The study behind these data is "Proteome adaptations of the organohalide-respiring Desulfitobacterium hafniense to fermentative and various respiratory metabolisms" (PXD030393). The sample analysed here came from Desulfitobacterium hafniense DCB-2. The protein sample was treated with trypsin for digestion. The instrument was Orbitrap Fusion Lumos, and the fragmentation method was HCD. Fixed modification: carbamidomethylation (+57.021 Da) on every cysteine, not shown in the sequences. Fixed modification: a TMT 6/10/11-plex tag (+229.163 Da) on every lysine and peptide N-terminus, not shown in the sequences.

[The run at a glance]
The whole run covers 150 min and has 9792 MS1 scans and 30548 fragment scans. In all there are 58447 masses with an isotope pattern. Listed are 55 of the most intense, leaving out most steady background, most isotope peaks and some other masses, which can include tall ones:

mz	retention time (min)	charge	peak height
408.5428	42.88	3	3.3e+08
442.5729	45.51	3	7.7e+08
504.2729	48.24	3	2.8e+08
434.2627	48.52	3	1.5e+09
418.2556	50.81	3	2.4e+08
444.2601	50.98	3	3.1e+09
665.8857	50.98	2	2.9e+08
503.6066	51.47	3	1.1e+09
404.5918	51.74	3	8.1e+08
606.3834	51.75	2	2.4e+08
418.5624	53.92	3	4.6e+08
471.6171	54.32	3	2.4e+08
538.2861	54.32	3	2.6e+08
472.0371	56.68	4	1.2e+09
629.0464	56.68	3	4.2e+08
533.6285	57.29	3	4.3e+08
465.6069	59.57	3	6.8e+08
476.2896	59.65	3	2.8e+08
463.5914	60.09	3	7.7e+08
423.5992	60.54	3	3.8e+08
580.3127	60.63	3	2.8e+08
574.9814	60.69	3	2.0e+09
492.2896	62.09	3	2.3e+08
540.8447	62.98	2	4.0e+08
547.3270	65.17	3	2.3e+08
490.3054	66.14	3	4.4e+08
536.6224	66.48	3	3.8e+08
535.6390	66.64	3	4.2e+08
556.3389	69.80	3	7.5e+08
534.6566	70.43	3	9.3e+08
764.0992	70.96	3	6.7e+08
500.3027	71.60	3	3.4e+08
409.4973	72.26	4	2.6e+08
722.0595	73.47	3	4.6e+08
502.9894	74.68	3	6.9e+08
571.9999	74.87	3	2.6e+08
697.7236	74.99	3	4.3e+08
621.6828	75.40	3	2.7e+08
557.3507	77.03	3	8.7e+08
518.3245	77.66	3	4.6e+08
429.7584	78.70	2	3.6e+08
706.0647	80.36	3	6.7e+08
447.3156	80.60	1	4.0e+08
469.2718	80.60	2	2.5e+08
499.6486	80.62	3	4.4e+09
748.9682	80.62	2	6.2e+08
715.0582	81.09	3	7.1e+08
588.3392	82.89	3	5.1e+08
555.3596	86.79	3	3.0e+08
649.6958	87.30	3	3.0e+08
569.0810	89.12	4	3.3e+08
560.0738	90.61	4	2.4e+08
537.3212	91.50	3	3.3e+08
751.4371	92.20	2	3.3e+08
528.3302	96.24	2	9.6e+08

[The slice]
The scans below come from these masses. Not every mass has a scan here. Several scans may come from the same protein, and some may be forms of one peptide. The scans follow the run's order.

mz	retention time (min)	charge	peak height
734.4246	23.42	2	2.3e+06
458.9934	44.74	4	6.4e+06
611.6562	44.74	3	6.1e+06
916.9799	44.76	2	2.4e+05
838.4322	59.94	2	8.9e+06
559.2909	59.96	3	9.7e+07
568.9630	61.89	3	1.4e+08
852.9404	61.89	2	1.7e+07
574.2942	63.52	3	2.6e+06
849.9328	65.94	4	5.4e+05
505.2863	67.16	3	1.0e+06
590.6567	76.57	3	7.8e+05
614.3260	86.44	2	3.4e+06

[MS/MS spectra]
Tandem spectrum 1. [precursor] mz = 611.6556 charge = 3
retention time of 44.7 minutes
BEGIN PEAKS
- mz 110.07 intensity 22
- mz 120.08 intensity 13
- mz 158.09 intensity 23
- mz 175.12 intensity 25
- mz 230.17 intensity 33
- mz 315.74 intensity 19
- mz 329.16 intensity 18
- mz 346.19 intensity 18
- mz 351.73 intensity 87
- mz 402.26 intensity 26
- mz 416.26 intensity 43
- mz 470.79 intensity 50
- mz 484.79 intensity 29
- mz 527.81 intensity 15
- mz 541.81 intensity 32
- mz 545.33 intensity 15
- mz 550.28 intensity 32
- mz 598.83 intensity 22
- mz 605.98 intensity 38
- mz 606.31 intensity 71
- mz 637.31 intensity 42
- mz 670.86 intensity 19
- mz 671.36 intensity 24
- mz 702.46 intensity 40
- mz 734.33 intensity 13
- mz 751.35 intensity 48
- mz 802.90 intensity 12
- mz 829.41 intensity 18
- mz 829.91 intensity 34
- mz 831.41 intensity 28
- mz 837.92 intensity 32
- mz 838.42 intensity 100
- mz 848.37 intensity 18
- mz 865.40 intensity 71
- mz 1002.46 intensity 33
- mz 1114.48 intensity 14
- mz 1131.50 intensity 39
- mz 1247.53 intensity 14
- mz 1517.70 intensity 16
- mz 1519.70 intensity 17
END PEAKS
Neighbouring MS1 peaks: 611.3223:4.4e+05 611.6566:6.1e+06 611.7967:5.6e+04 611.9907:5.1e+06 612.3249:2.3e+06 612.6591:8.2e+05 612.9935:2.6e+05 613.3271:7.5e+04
Top hit: KDEHNNSGFGGGR
ID confidence: 0.99
Source protein: TPM domain-containing protein (Dhaf_3077, B8G039)
Annotated peaks:
immonium H: 110.07
immonium F: 120.08
y1-NH3: 158.09
y1: 175.12
tag ion: 230.17
y4-NH3: 329.16
y4: 346.19
b2^2: 351.73
b3^2: 416.26
b4^2: 484.79
b5^2: 541.81
y6: 550.28
b6^2: 598.83
p-NH3^3: 605.98
p-NH3^3 13C: 606.31
y7: 637.31
b8^2: 670.86
b8^2 13C: 671.36
b2: 702.46
y8-NH3: 734.33
y8: 751.35
y9-NH3: 848.37
y9: 865.40
y10: 1002.46
y11-NH3: 1114.48
y11: 1131.50

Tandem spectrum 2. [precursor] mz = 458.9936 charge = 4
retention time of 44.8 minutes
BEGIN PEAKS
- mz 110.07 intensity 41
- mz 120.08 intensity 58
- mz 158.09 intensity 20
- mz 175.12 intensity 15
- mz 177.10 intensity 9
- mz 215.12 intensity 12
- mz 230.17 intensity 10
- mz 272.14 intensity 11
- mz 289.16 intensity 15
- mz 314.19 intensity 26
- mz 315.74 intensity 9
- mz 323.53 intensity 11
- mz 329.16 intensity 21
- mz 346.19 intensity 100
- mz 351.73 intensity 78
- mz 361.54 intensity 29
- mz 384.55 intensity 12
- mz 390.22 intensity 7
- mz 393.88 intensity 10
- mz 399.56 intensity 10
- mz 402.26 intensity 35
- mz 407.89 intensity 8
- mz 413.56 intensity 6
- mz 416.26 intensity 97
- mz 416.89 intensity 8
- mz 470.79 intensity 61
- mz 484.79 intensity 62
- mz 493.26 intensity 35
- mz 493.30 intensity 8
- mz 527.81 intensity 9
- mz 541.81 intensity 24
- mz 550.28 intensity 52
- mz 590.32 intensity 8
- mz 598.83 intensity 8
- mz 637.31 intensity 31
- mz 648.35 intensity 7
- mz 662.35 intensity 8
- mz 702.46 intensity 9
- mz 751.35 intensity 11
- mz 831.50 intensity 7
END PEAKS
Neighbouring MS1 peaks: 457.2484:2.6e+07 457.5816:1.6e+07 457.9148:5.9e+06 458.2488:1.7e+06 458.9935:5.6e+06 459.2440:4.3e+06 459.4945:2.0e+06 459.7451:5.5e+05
The same neutral mass as scan 1, at another charge and at about the same time. Shared peaks include scan 1's b4^2, b5^2, b6^2, y1, y4, y6, y7 and y8.
Top hit: KDEHNNSGFGGGR
ID confidence: 0.99
Source protein: TPM domain-containing protein (Dhaf_3077, B8G039)
Annotated peaks:
immonium H: 110.07
immonium F: 120.08
y1-NH3: 158.09
y1: 175.12
y2-NH3: 215.12
tag ion: 230.17
y3-NH3: 272.14
y3: 289.16
b4^3: 323.53
y4-NH3: 329.16
y4: 346.19
b2^2: 351.73
b5^3: 361.54
b6^3: 399.56
b3^2: 416.26
b4^2: 484.79
y5: 493.26
b5^2: 541.81
y6: 550.28
b6-NH3^2: 590.32
b6^2: 598.83
y7: 637.31
b8-NH3^2: 662.35
b2: 702.46
y8: 751.35
b3: 831.50

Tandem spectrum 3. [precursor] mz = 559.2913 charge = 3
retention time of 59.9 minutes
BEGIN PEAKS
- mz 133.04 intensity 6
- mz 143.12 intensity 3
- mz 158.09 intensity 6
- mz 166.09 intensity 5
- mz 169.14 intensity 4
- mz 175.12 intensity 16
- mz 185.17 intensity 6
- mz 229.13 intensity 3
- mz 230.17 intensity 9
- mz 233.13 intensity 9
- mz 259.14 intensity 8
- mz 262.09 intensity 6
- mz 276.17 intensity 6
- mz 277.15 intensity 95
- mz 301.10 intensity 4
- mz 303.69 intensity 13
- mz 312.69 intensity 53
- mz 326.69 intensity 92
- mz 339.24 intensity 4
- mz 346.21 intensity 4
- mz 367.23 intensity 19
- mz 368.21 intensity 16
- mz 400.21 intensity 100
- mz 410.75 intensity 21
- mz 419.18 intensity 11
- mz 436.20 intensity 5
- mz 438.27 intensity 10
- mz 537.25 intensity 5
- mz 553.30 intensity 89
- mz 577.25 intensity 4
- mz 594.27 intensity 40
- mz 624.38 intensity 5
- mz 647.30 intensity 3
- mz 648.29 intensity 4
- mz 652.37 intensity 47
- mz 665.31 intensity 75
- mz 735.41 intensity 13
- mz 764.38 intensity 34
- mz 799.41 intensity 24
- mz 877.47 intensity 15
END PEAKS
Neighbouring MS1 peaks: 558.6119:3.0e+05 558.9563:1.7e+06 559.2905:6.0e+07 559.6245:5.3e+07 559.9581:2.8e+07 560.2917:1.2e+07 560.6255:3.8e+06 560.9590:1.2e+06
Top hit: HADVM(+15.99)IVAGTCTR
ID confidence: 0.99
Source protein: NADH-quinone oxidoreductase subunit B (nuoB, B8FRK6)
Annotated peaks:
immonium C(cam): 133.04
y1-NH3: 158.09
y1: 175.12
tag ion: 230.17
y2-NH3: 259.14
int(TC): 262.09
y2: 276.17
b3^2: 277.15
b4^2: 326.69
a1: 339.24
b1: 367.23
b5^2: 400.21
y3-NH3: 419.18
y3: 436.20
b2: 438.27
y4: 537.25
b3: 553.30
y5-NH3: 577.25
y5: 594.27
a4: 624.38
y6-H2O: 647.30
y6-NH3: 648.29
b4: 652.37
y6: 665.31
b5-CH4SO: 735.41
y7: 764.38
b5: 799.41
y8: 877.47

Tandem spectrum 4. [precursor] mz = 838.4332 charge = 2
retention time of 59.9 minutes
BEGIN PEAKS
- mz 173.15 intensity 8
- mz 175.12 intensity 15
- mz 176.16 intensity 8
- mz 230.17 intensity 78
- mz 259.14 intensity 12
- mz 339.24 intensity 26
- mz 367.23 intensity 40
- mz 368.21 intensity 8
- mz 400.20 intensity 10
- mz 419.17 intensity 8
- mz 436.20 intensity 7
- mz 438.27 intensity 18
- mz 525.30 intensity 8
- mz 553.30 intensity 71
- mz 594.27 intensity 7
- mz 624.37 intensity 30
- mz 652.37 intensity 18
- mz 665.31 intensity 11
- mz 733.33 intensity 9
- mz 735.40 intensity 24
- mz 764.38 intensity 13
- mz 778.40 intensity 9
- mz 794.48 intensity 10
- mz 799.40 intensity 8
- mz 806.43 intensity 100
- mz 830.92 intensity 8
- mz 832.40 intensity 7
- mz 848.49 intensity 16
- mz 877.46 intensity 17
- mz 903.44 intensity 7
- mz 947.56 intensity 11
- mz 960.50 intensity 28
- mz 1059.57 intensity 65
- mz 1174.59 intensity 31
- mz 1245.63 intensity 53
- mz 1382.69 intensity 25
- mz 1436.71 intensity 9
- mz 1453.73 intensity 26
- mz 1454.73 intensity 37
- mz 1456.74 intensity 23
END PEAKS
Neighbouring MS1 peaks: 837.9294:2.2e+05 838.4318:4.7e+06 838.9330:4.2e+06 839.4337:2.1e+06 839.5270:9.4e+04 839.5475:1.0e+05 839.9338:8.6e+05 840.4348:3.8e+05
Same neutral mass as scan 3, in a different charge state and at about the same time. Shared peaks include scan 3's b4, b5, y1, y3, y5, y6, y7 and y8.
Top hit: HADVM(+15.99)IVAGTCTR
ID confidence: 0.99
Source protein: NADH-quinone oxidoreductase subunit B (nuoB, B8FRK6)
Annotated peaks:
y1: 175.12
tag ion: 230.17
y2-NH3: 259.14
a1: 339.24
b1: 367.23
y3-NH3: 419.17
y3: 436.20
b2: 438.27
a3: 525.30
b3: 553.30
y5: 594.27
a4: 624.37
b4: 652.37
y6: 665.31
b5-CH4SO: 735.40
y7: 764.38
b5: 799.40
p-CH4SO^2: 806.43
b6-CH4SO: 848.49
y8: 877.46
b7-CH4SO: 947.56
y9-CH4SO: 960.50
y10-CH4SO: 1059.57
y11-CH4SO: 1174.59
y12-CH4SO: 1245.63
b11-H2O: 1382.69

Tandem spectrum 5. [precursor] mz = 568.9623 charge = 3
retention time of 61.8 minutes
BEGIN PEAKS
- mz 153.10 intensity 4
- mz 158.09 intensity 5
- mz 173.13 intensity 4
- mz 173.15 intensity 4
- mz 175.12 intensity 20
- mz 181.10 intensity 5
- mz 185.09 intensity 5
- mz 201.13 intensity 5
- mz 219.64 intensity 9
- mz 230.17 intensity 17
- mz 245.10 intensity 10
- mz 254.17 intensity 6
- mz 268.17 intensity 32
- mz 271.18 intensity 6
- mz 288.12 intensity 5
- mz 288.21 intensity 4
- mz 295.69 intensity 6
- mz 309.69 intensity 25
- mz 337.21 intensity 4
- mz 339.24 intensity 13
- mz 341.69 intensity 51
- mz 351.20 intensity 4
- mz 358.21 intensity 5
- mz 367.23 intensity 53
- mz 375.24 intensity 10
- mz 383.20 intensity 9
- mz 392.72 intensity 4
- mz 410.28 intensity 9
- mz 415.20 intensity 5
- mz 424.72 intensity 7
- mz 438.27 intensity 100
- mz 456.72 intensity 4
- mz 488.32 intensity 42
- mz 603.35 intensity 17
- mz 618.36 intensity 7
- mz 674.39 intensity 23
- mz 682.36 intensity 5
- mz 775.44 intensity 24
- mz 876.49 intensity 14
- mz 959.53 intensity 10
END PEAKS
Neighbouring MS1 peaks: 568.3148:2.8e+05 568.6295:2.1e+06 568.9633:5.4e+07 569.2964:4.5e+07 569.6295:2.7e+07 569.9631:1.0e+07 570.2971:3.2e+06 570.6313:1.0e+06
Top hit: HAPM(+15.99)M(+15.99)TTADLSLR
ID confidence: 0.99
Source protein: Catalase-peroxidase (katG, Q24YU1)
Annotated peaks:
y1-NH3: 158.09
int(LS-CO): 173.13
y1: 175.12
int(LS): 201.13
b2^2: 219.64
tag ion: 230.17
int(PM(+15.99)): 245.10
b3^2: 268.17
y2-NH3: 271.18
int(TAD): 288.12
y2: 288.21
a1: 339.24
b4^2: 341.69
y3-NH3: 358.21
b1: 367.23
y3: 375.24
a2: 410.28
b5^2: 415.20
b2: 438.27
b6-H2O^2: 456.72
y4: 488.32
y5: 603.35
b4-CH4SO: 618.36
y6: 674.39
b4: 682.36
y7: 775.44
y8: 876.49
y9-CH4SO: 959.53

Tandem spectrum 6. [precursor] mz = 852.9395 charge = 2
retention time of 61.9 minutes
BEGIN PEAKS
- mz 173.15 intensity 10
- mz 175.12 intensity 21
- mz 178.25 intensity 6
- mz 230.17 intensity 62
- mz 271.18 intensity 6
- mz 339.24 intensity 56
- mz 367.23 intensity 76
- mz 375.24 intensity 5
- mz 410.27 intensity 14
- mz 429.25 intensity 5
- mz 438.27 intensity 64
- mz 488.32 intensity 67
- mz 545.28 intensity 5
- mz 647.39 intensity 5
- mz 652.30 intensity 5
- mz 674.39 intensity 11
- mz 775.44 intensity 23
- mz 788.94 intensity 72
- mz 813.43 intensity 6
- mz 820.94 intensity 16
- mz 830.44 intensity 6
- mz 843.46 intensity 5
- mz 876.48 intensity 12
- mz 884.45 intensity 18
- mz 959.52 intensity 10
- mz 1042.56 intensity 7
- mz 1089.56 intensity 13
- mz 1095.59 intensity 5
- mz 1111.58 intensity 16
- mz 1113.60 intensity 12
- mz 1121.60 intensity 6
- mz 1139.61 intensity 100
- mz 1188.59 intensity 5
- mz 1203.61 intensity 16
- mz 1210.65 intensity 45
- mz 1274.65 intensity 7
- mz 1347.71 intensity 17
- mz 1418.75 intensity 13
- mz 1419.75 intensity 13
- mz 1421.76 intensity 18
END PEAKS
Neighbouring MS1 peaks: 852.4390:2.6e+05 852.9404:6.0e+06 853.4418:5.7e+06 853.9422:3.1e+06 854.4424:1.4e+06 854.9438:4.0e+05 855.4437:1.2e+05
The same neutral mass as scan 5, at another charge and at about the same time. Shared peaks include scan 5's b1, b2, y1, y3, y4, y6, y7 and y8.
Top hit: HAPM(+15.99)M(+15.99)TTADLSLR
ID confidence: 0.99
Source protein: Catalase-peroxidase (katG, Q24YU1)
Annotated peaks:
y1: 175.12
tag ion: 230.17
y2-NH3: 271.18
a1: 339.24
b1: 367.23
y3: 375.24
a2: 410.27
b2: 438.27
y4: 488.32
y6: 674.39
y7: 775.44
p-CH4SO^2: 820.94
y8: 876.48
y9-CH4SO: 959.52
y11-CH4SO: 1203.61
y12-CH4SO: 1274.65

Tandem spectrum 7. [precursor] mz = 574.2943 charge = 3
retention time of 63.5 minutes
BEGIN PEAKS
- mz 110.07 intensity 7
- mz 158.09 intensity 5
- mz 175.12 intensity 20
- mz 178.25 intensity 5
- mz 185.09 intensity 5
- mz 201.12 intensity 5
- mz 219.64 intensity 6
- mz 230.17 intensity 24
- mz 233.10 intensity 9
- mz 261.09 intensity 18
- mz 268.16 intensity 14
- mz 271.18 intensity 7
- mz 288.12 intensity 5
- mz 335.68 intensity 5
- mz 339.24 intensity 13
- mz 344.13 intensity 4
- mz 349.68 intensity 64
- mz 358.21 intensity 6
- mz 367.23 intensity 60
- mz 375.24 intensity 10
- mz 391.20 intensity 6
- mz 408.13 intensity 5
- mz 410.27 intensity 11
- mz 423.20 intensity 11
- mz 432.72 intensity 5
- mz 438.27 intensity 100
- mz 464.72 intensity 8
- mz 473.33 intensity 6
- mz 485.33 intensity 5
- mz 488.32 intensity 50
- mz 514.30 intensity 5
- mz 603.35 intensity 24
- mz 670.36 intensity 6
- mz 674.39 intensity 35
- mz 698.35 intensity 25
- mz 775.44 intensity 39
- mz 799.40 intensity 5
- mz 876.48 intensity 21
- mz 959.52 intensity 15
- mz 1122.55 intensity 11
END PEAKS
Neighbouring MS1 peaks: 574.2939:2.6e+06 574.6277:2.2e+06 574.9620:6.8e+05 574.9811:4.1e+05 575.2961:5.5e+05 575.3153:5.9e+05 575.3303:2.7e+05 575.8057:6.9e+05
Against scan 5, the neutral mass is about 16.00 Da heavier. Recurring here: scan 5's b3^2, y1, y3, y4, y5, y6, y7 and y8. Moved by the same mass, divided by the ion's charge: scan 5's b4 to 698.35, b4^2 to 349.68, b5^2 to 423.20.
Top hit: HAPM(+31.99)M(+15.99)TTADLSLR
ID confidence: 0.90
Source protein: Catalase-peroxidase (katG, Q24YU1)
Annotated peaks:
immonium H: 110.07
y1-NH3: 158.09
y1: 175.12
int(LS): 201.12
b2^2: 219.64
tag ion: 230.17
int(PM(+31.99)-CO): 233.10
int(PM(+31.99)): 261.09
b3^2: 268.16
y2-NH3: 271.18
int(TAD): 288.12
a1: 339.24
b4^2: 349.68
y3-NH3: 358.21
b1: 367.23
y3: 375.24
int(PM(+31.99)M(+15.99)): 408.13
a2: 410.27
b5^2: 423.20
b2: 438.27
b6-H2O^2: 464.72
y4: 488.32
y5: 603.35
a4: 670.36
y6: 674.39
b4: 698.35
y7: 775.44
y8: 876.48
y9-CH4SO: 959.52
y10-CH4SO: 1122.55

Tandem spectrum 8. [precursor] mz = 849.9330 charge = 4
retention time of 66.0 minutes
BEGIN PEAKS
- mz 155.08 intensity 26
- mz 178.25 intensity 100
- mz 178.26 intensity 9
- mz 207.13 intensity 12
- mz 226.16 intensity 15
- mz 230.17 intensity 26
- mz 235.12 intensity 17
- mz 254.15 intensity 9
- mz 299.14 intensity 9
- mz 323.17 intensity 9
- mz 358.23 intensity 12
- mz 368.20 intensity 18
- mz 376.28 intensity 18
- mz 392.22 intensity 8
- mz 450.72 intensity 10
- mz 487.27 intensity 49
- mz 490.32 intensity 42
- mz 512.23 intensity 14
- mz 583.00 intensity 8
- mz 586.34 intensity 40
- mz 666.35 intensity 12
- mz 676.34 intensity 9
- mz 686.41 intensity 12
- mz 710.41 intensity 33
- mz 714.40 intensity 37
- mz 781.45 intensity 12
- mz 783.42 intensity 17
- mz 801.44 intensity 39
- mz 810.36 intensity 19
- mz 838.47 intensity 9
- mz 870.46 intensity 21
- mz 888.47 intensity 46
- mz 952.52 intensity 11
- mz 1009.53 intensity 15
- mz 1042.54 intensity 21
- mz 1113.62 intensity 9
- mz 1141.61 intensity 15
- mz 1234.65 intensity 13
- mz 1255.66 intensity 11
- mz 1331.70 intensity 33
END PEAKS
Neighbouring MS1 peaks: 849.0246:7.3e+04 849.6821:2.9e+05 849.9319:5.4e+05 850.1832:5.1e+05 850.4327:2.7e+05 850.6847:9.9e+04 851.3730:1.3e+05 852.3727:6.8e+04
Top hit: QEVQSSPGVNPGGSPHYNPPQGNGAGYNK at M+1
ID confidence: 0.99
Source protein: TPM domain-containing protein (Dhaf_3077, B8G039)
Annotated peaks:
int(PG): 155.08
int(PH-CO): 207.13
tag ion: 230.17
int(PH): 235.12
int(PGV): 254.15
int(PGGS): 299.14
int(PPQ): 323.17
b1: 358.23
int(PGVN): 368.20
y1: 376.28
b2: 487.27
y2: 490.32
int(PHYN): 512.23
b3: 586.34
y11^2: 666.35
a4: 686.41
y4: 710.41
b4: 714.40
y5: 781.45
b5-H2O: 783.42
b5: 801.44
y6: 838.47
b6-H2O: 870.46
b6: 888.47
y7: 952.52
y8: 1009.53
b8: 1042.54
a9: 1113.62
b9: 1141.61
y10: 1234.65
b10: 1255.66
y11: 1331.70

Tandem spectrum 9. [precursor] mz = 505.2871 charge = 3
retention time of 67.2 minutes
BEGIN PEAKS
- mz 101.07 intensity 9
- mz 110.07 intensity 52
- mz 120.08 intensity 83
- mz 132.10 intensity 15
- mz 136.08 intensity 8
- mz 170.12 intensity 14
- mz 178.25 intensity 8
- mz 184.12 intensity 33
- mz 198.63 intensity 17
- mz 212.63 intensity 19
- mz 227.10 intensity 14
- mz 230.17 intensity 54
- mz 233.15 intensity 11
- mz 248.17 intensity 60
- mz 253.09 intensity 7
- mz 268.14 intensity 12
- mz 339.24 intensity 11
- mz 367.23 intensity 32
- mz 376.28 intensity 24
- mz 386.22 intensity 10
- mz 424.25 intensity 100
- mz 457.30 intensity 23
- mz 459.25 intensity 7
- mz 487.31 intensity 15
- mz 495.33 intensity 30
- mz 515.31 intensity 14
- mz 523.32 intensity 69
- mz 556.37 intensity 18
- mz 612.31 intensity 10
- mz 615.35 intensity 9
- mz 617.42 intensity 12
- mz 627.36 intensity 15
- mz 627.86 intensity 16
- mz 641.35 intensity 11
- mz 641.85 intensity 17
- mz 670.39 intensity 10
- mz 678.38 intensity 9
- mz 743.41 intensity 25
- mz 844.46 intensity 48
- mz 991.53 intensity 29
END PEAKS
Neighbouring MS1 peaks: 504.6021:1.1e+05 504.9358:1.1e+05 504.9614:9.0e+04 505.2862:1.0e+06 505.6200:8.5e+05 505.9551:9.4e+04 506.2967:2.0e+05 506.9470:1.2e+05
Top hit: HGVFTQRPETL
ID confidence: 0.99
Source protein: Catalase-peroxidase (katG, Q24YU1)
Annotated peaks:
immonium Q: 101.07
immonium H: 110.07
immonium F: 120.08
y1: 132.10
b1^2: 184.12
b2^2: 212.63
int(PE): 227.10
tag ion: 230.17
y2: 233.15
a1: 339.24
b1: 367.23
int(TQR): 386.22
b2: 424.25
y4: 459.25
a3: 495.33
b3: 523.32
y5: 615.35
b9^2: 641.35
b9^2 13C: 641.85
b4: 670.39
y6: 743.41
y7: 844.46
y8: 991.53

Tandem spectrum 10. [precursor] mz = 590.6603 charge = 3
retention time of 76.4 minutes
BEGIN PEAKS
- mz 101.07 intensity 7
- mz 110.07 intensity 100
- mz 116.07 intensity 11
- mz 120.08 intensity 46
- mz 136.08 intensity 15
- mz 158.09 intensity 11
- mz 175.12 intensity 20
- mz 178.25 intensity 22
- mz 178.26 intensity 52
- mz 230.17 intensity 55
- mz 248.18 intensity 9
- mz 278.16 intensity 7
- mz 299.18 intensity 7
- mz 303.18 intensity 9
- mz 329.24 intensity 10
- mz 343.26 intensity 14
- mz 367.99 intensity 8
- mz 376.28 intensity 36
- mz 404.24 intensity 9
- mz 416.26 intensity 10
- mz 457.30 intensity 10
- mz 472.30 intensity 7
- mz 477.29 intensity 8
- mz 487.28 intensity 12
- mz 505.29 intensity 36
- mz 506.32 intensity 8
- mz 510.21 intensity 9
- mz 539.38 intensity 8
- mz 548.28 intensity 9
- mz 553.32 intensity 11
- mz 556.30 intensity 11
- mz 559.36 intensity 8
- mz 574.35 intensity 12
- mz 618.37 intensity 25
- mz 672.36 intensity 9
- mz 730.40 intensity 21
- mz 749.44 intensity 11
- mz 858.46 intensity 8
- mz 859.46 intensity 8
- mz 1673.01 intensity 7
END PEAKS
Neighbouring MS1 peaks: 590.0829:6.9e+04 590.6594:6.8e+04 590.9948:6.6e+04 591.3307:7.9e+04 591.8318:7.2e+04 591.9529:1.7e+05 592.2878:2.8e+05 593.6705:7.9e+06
Top hit: IGGGTDQVM(+15.99)IHIAGR
ID confidence: 0.99
Source protein: Acyl-CoA dehydrogenase domain protein (Dhaf_4600, B8FXK0)
Annotated peaks:
immonium Q: 101.07
immonium H: 110.07
y1-NH3: 158.09
y1: 175.12
tag ion: 230.17
y3: 303.18
b1: 343.26
y4: 416.26
b3: 457.30
y5: 553.32
b6: 730.40
y7-CH4SO: 749.44
b7: 858.46
b7 13C: 859.46

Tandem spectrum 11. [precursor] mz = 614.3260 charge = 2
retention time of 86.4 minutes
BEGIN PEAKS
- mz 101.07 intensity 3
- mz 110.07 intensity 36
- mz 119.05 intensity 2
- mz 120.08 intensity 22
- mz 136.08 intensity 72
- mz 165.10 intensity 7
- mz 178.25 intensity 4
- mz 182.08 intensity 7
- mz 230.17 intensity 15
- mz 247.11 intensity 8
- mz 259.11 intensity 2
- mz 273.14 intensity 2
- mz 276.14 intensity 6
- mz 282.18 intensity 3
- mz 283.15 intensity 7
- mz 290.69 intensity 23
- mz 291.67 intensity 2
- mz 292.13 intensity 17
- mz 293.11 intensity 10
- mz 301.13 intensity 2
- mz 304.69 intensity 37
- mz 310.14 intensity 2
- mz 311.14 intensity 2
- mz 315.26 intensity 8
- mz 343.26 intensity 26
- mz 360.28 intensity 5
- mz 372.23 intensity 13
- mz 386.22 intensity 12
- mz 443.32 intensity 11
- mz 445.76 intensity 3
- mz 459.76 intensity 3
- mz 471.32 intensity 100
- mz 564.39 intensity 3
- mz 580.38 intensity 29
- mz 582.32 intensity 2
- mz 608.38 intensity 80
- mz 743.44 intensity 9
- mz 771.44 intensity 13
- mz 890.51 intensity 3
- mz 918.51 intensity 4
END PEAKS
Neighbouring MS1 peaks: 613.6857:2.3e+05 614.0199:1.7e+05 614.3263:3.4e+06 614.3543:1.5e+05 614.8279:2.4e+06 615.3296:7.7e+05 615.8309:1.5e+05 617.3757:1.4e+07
Top hit: LQHYFQY
ID confidence: 0.98
Source protein: Glycine--tRNA ligase alpha subunit (glyQ, B8FUJ1)
Annotated peaks:
immonium Q: 101.07
immonium H: 110.07
immonium F: 120.08
immonium Y: 136.08
y1: 182.08
tag ion: 230.17
int(HY-CO): 273.14
int(FQ): 276.14
int(YF-CO): 283.15
y2-H2O: 292.13
y2-NH3: 293.11
int(HY): 301.13
y2: 310.14
int(YF): 311.14
a1: 315.26
b1: 343.26
b4^2: 386.22
a2: 443.32
b5^2: 459.76
b2: 471.32
a3: 580.38
b3: 608.38
a4: 743.44
b4: 771.44
a5: 890.51
b5: 918.51

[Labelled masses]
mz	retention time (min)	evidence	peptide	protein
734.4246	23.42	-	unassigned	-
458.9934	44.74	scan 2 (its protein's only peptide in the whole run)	KDEHNNSGFGGGR	TPM domain-containing protein (B8G039) (rests on one peptide)
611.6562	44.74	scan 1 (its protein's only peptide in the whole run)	KDEHNNSGFGGGR	TPM domain-containing protein (B8G039) (rests on one peptide)
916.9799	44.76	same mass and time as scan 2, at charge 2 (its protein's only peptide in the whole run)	KDEHNNSGFGGGR	TPM domain-containing protein (B8G039) (rests on one peptide)
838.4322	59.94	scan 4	HADVM(+15.99)IVAGTCTR	nuoB
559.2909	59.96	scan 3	HADVM(+15.99)IVAGTCTR	nuoB
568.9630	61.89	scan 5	HAPM(+15.99)M(+15.99)TTADLSLR	katG
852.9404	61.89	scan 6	HAPM(+15.99)M(+15.99)TTADLSLR	katG
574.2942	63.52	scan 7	HAPM(+31.99)M(+15.99)TTADLSLR	katG
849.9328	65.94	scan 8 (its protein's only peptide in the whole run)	QEVQSSPGVNPGGSPHYNPPQGNGAGYNK at M+1	TPM domain-containing protein (B8G039) (rests on one peptide)
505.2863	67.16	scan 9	HGVFTQRPETL	katG
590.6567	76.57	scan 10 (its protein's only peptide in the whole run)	IGGGTDQVM(+15.99)IHIAGR	Acyl-CoA dehydrogenase domain protein (B8FXK0) (rests on one peptide)
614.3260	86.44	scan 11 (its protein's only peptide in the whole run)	LQHYFQY	glyQ (rests on one peptide)

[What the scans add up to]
- Scans 1, 2 and 8: 2 peptides of TPM domain-containing protein (Dhaf_3077, B8G039). These scans cover residues 162-190 and 260-272 of its 296 residues.
- Scans 5, 6, 7 and 9: 2 peptides of Catalase-peroxidase (katG, Q24YU1). These scans cover residues 363-375 and 632-642 of its 730 residues.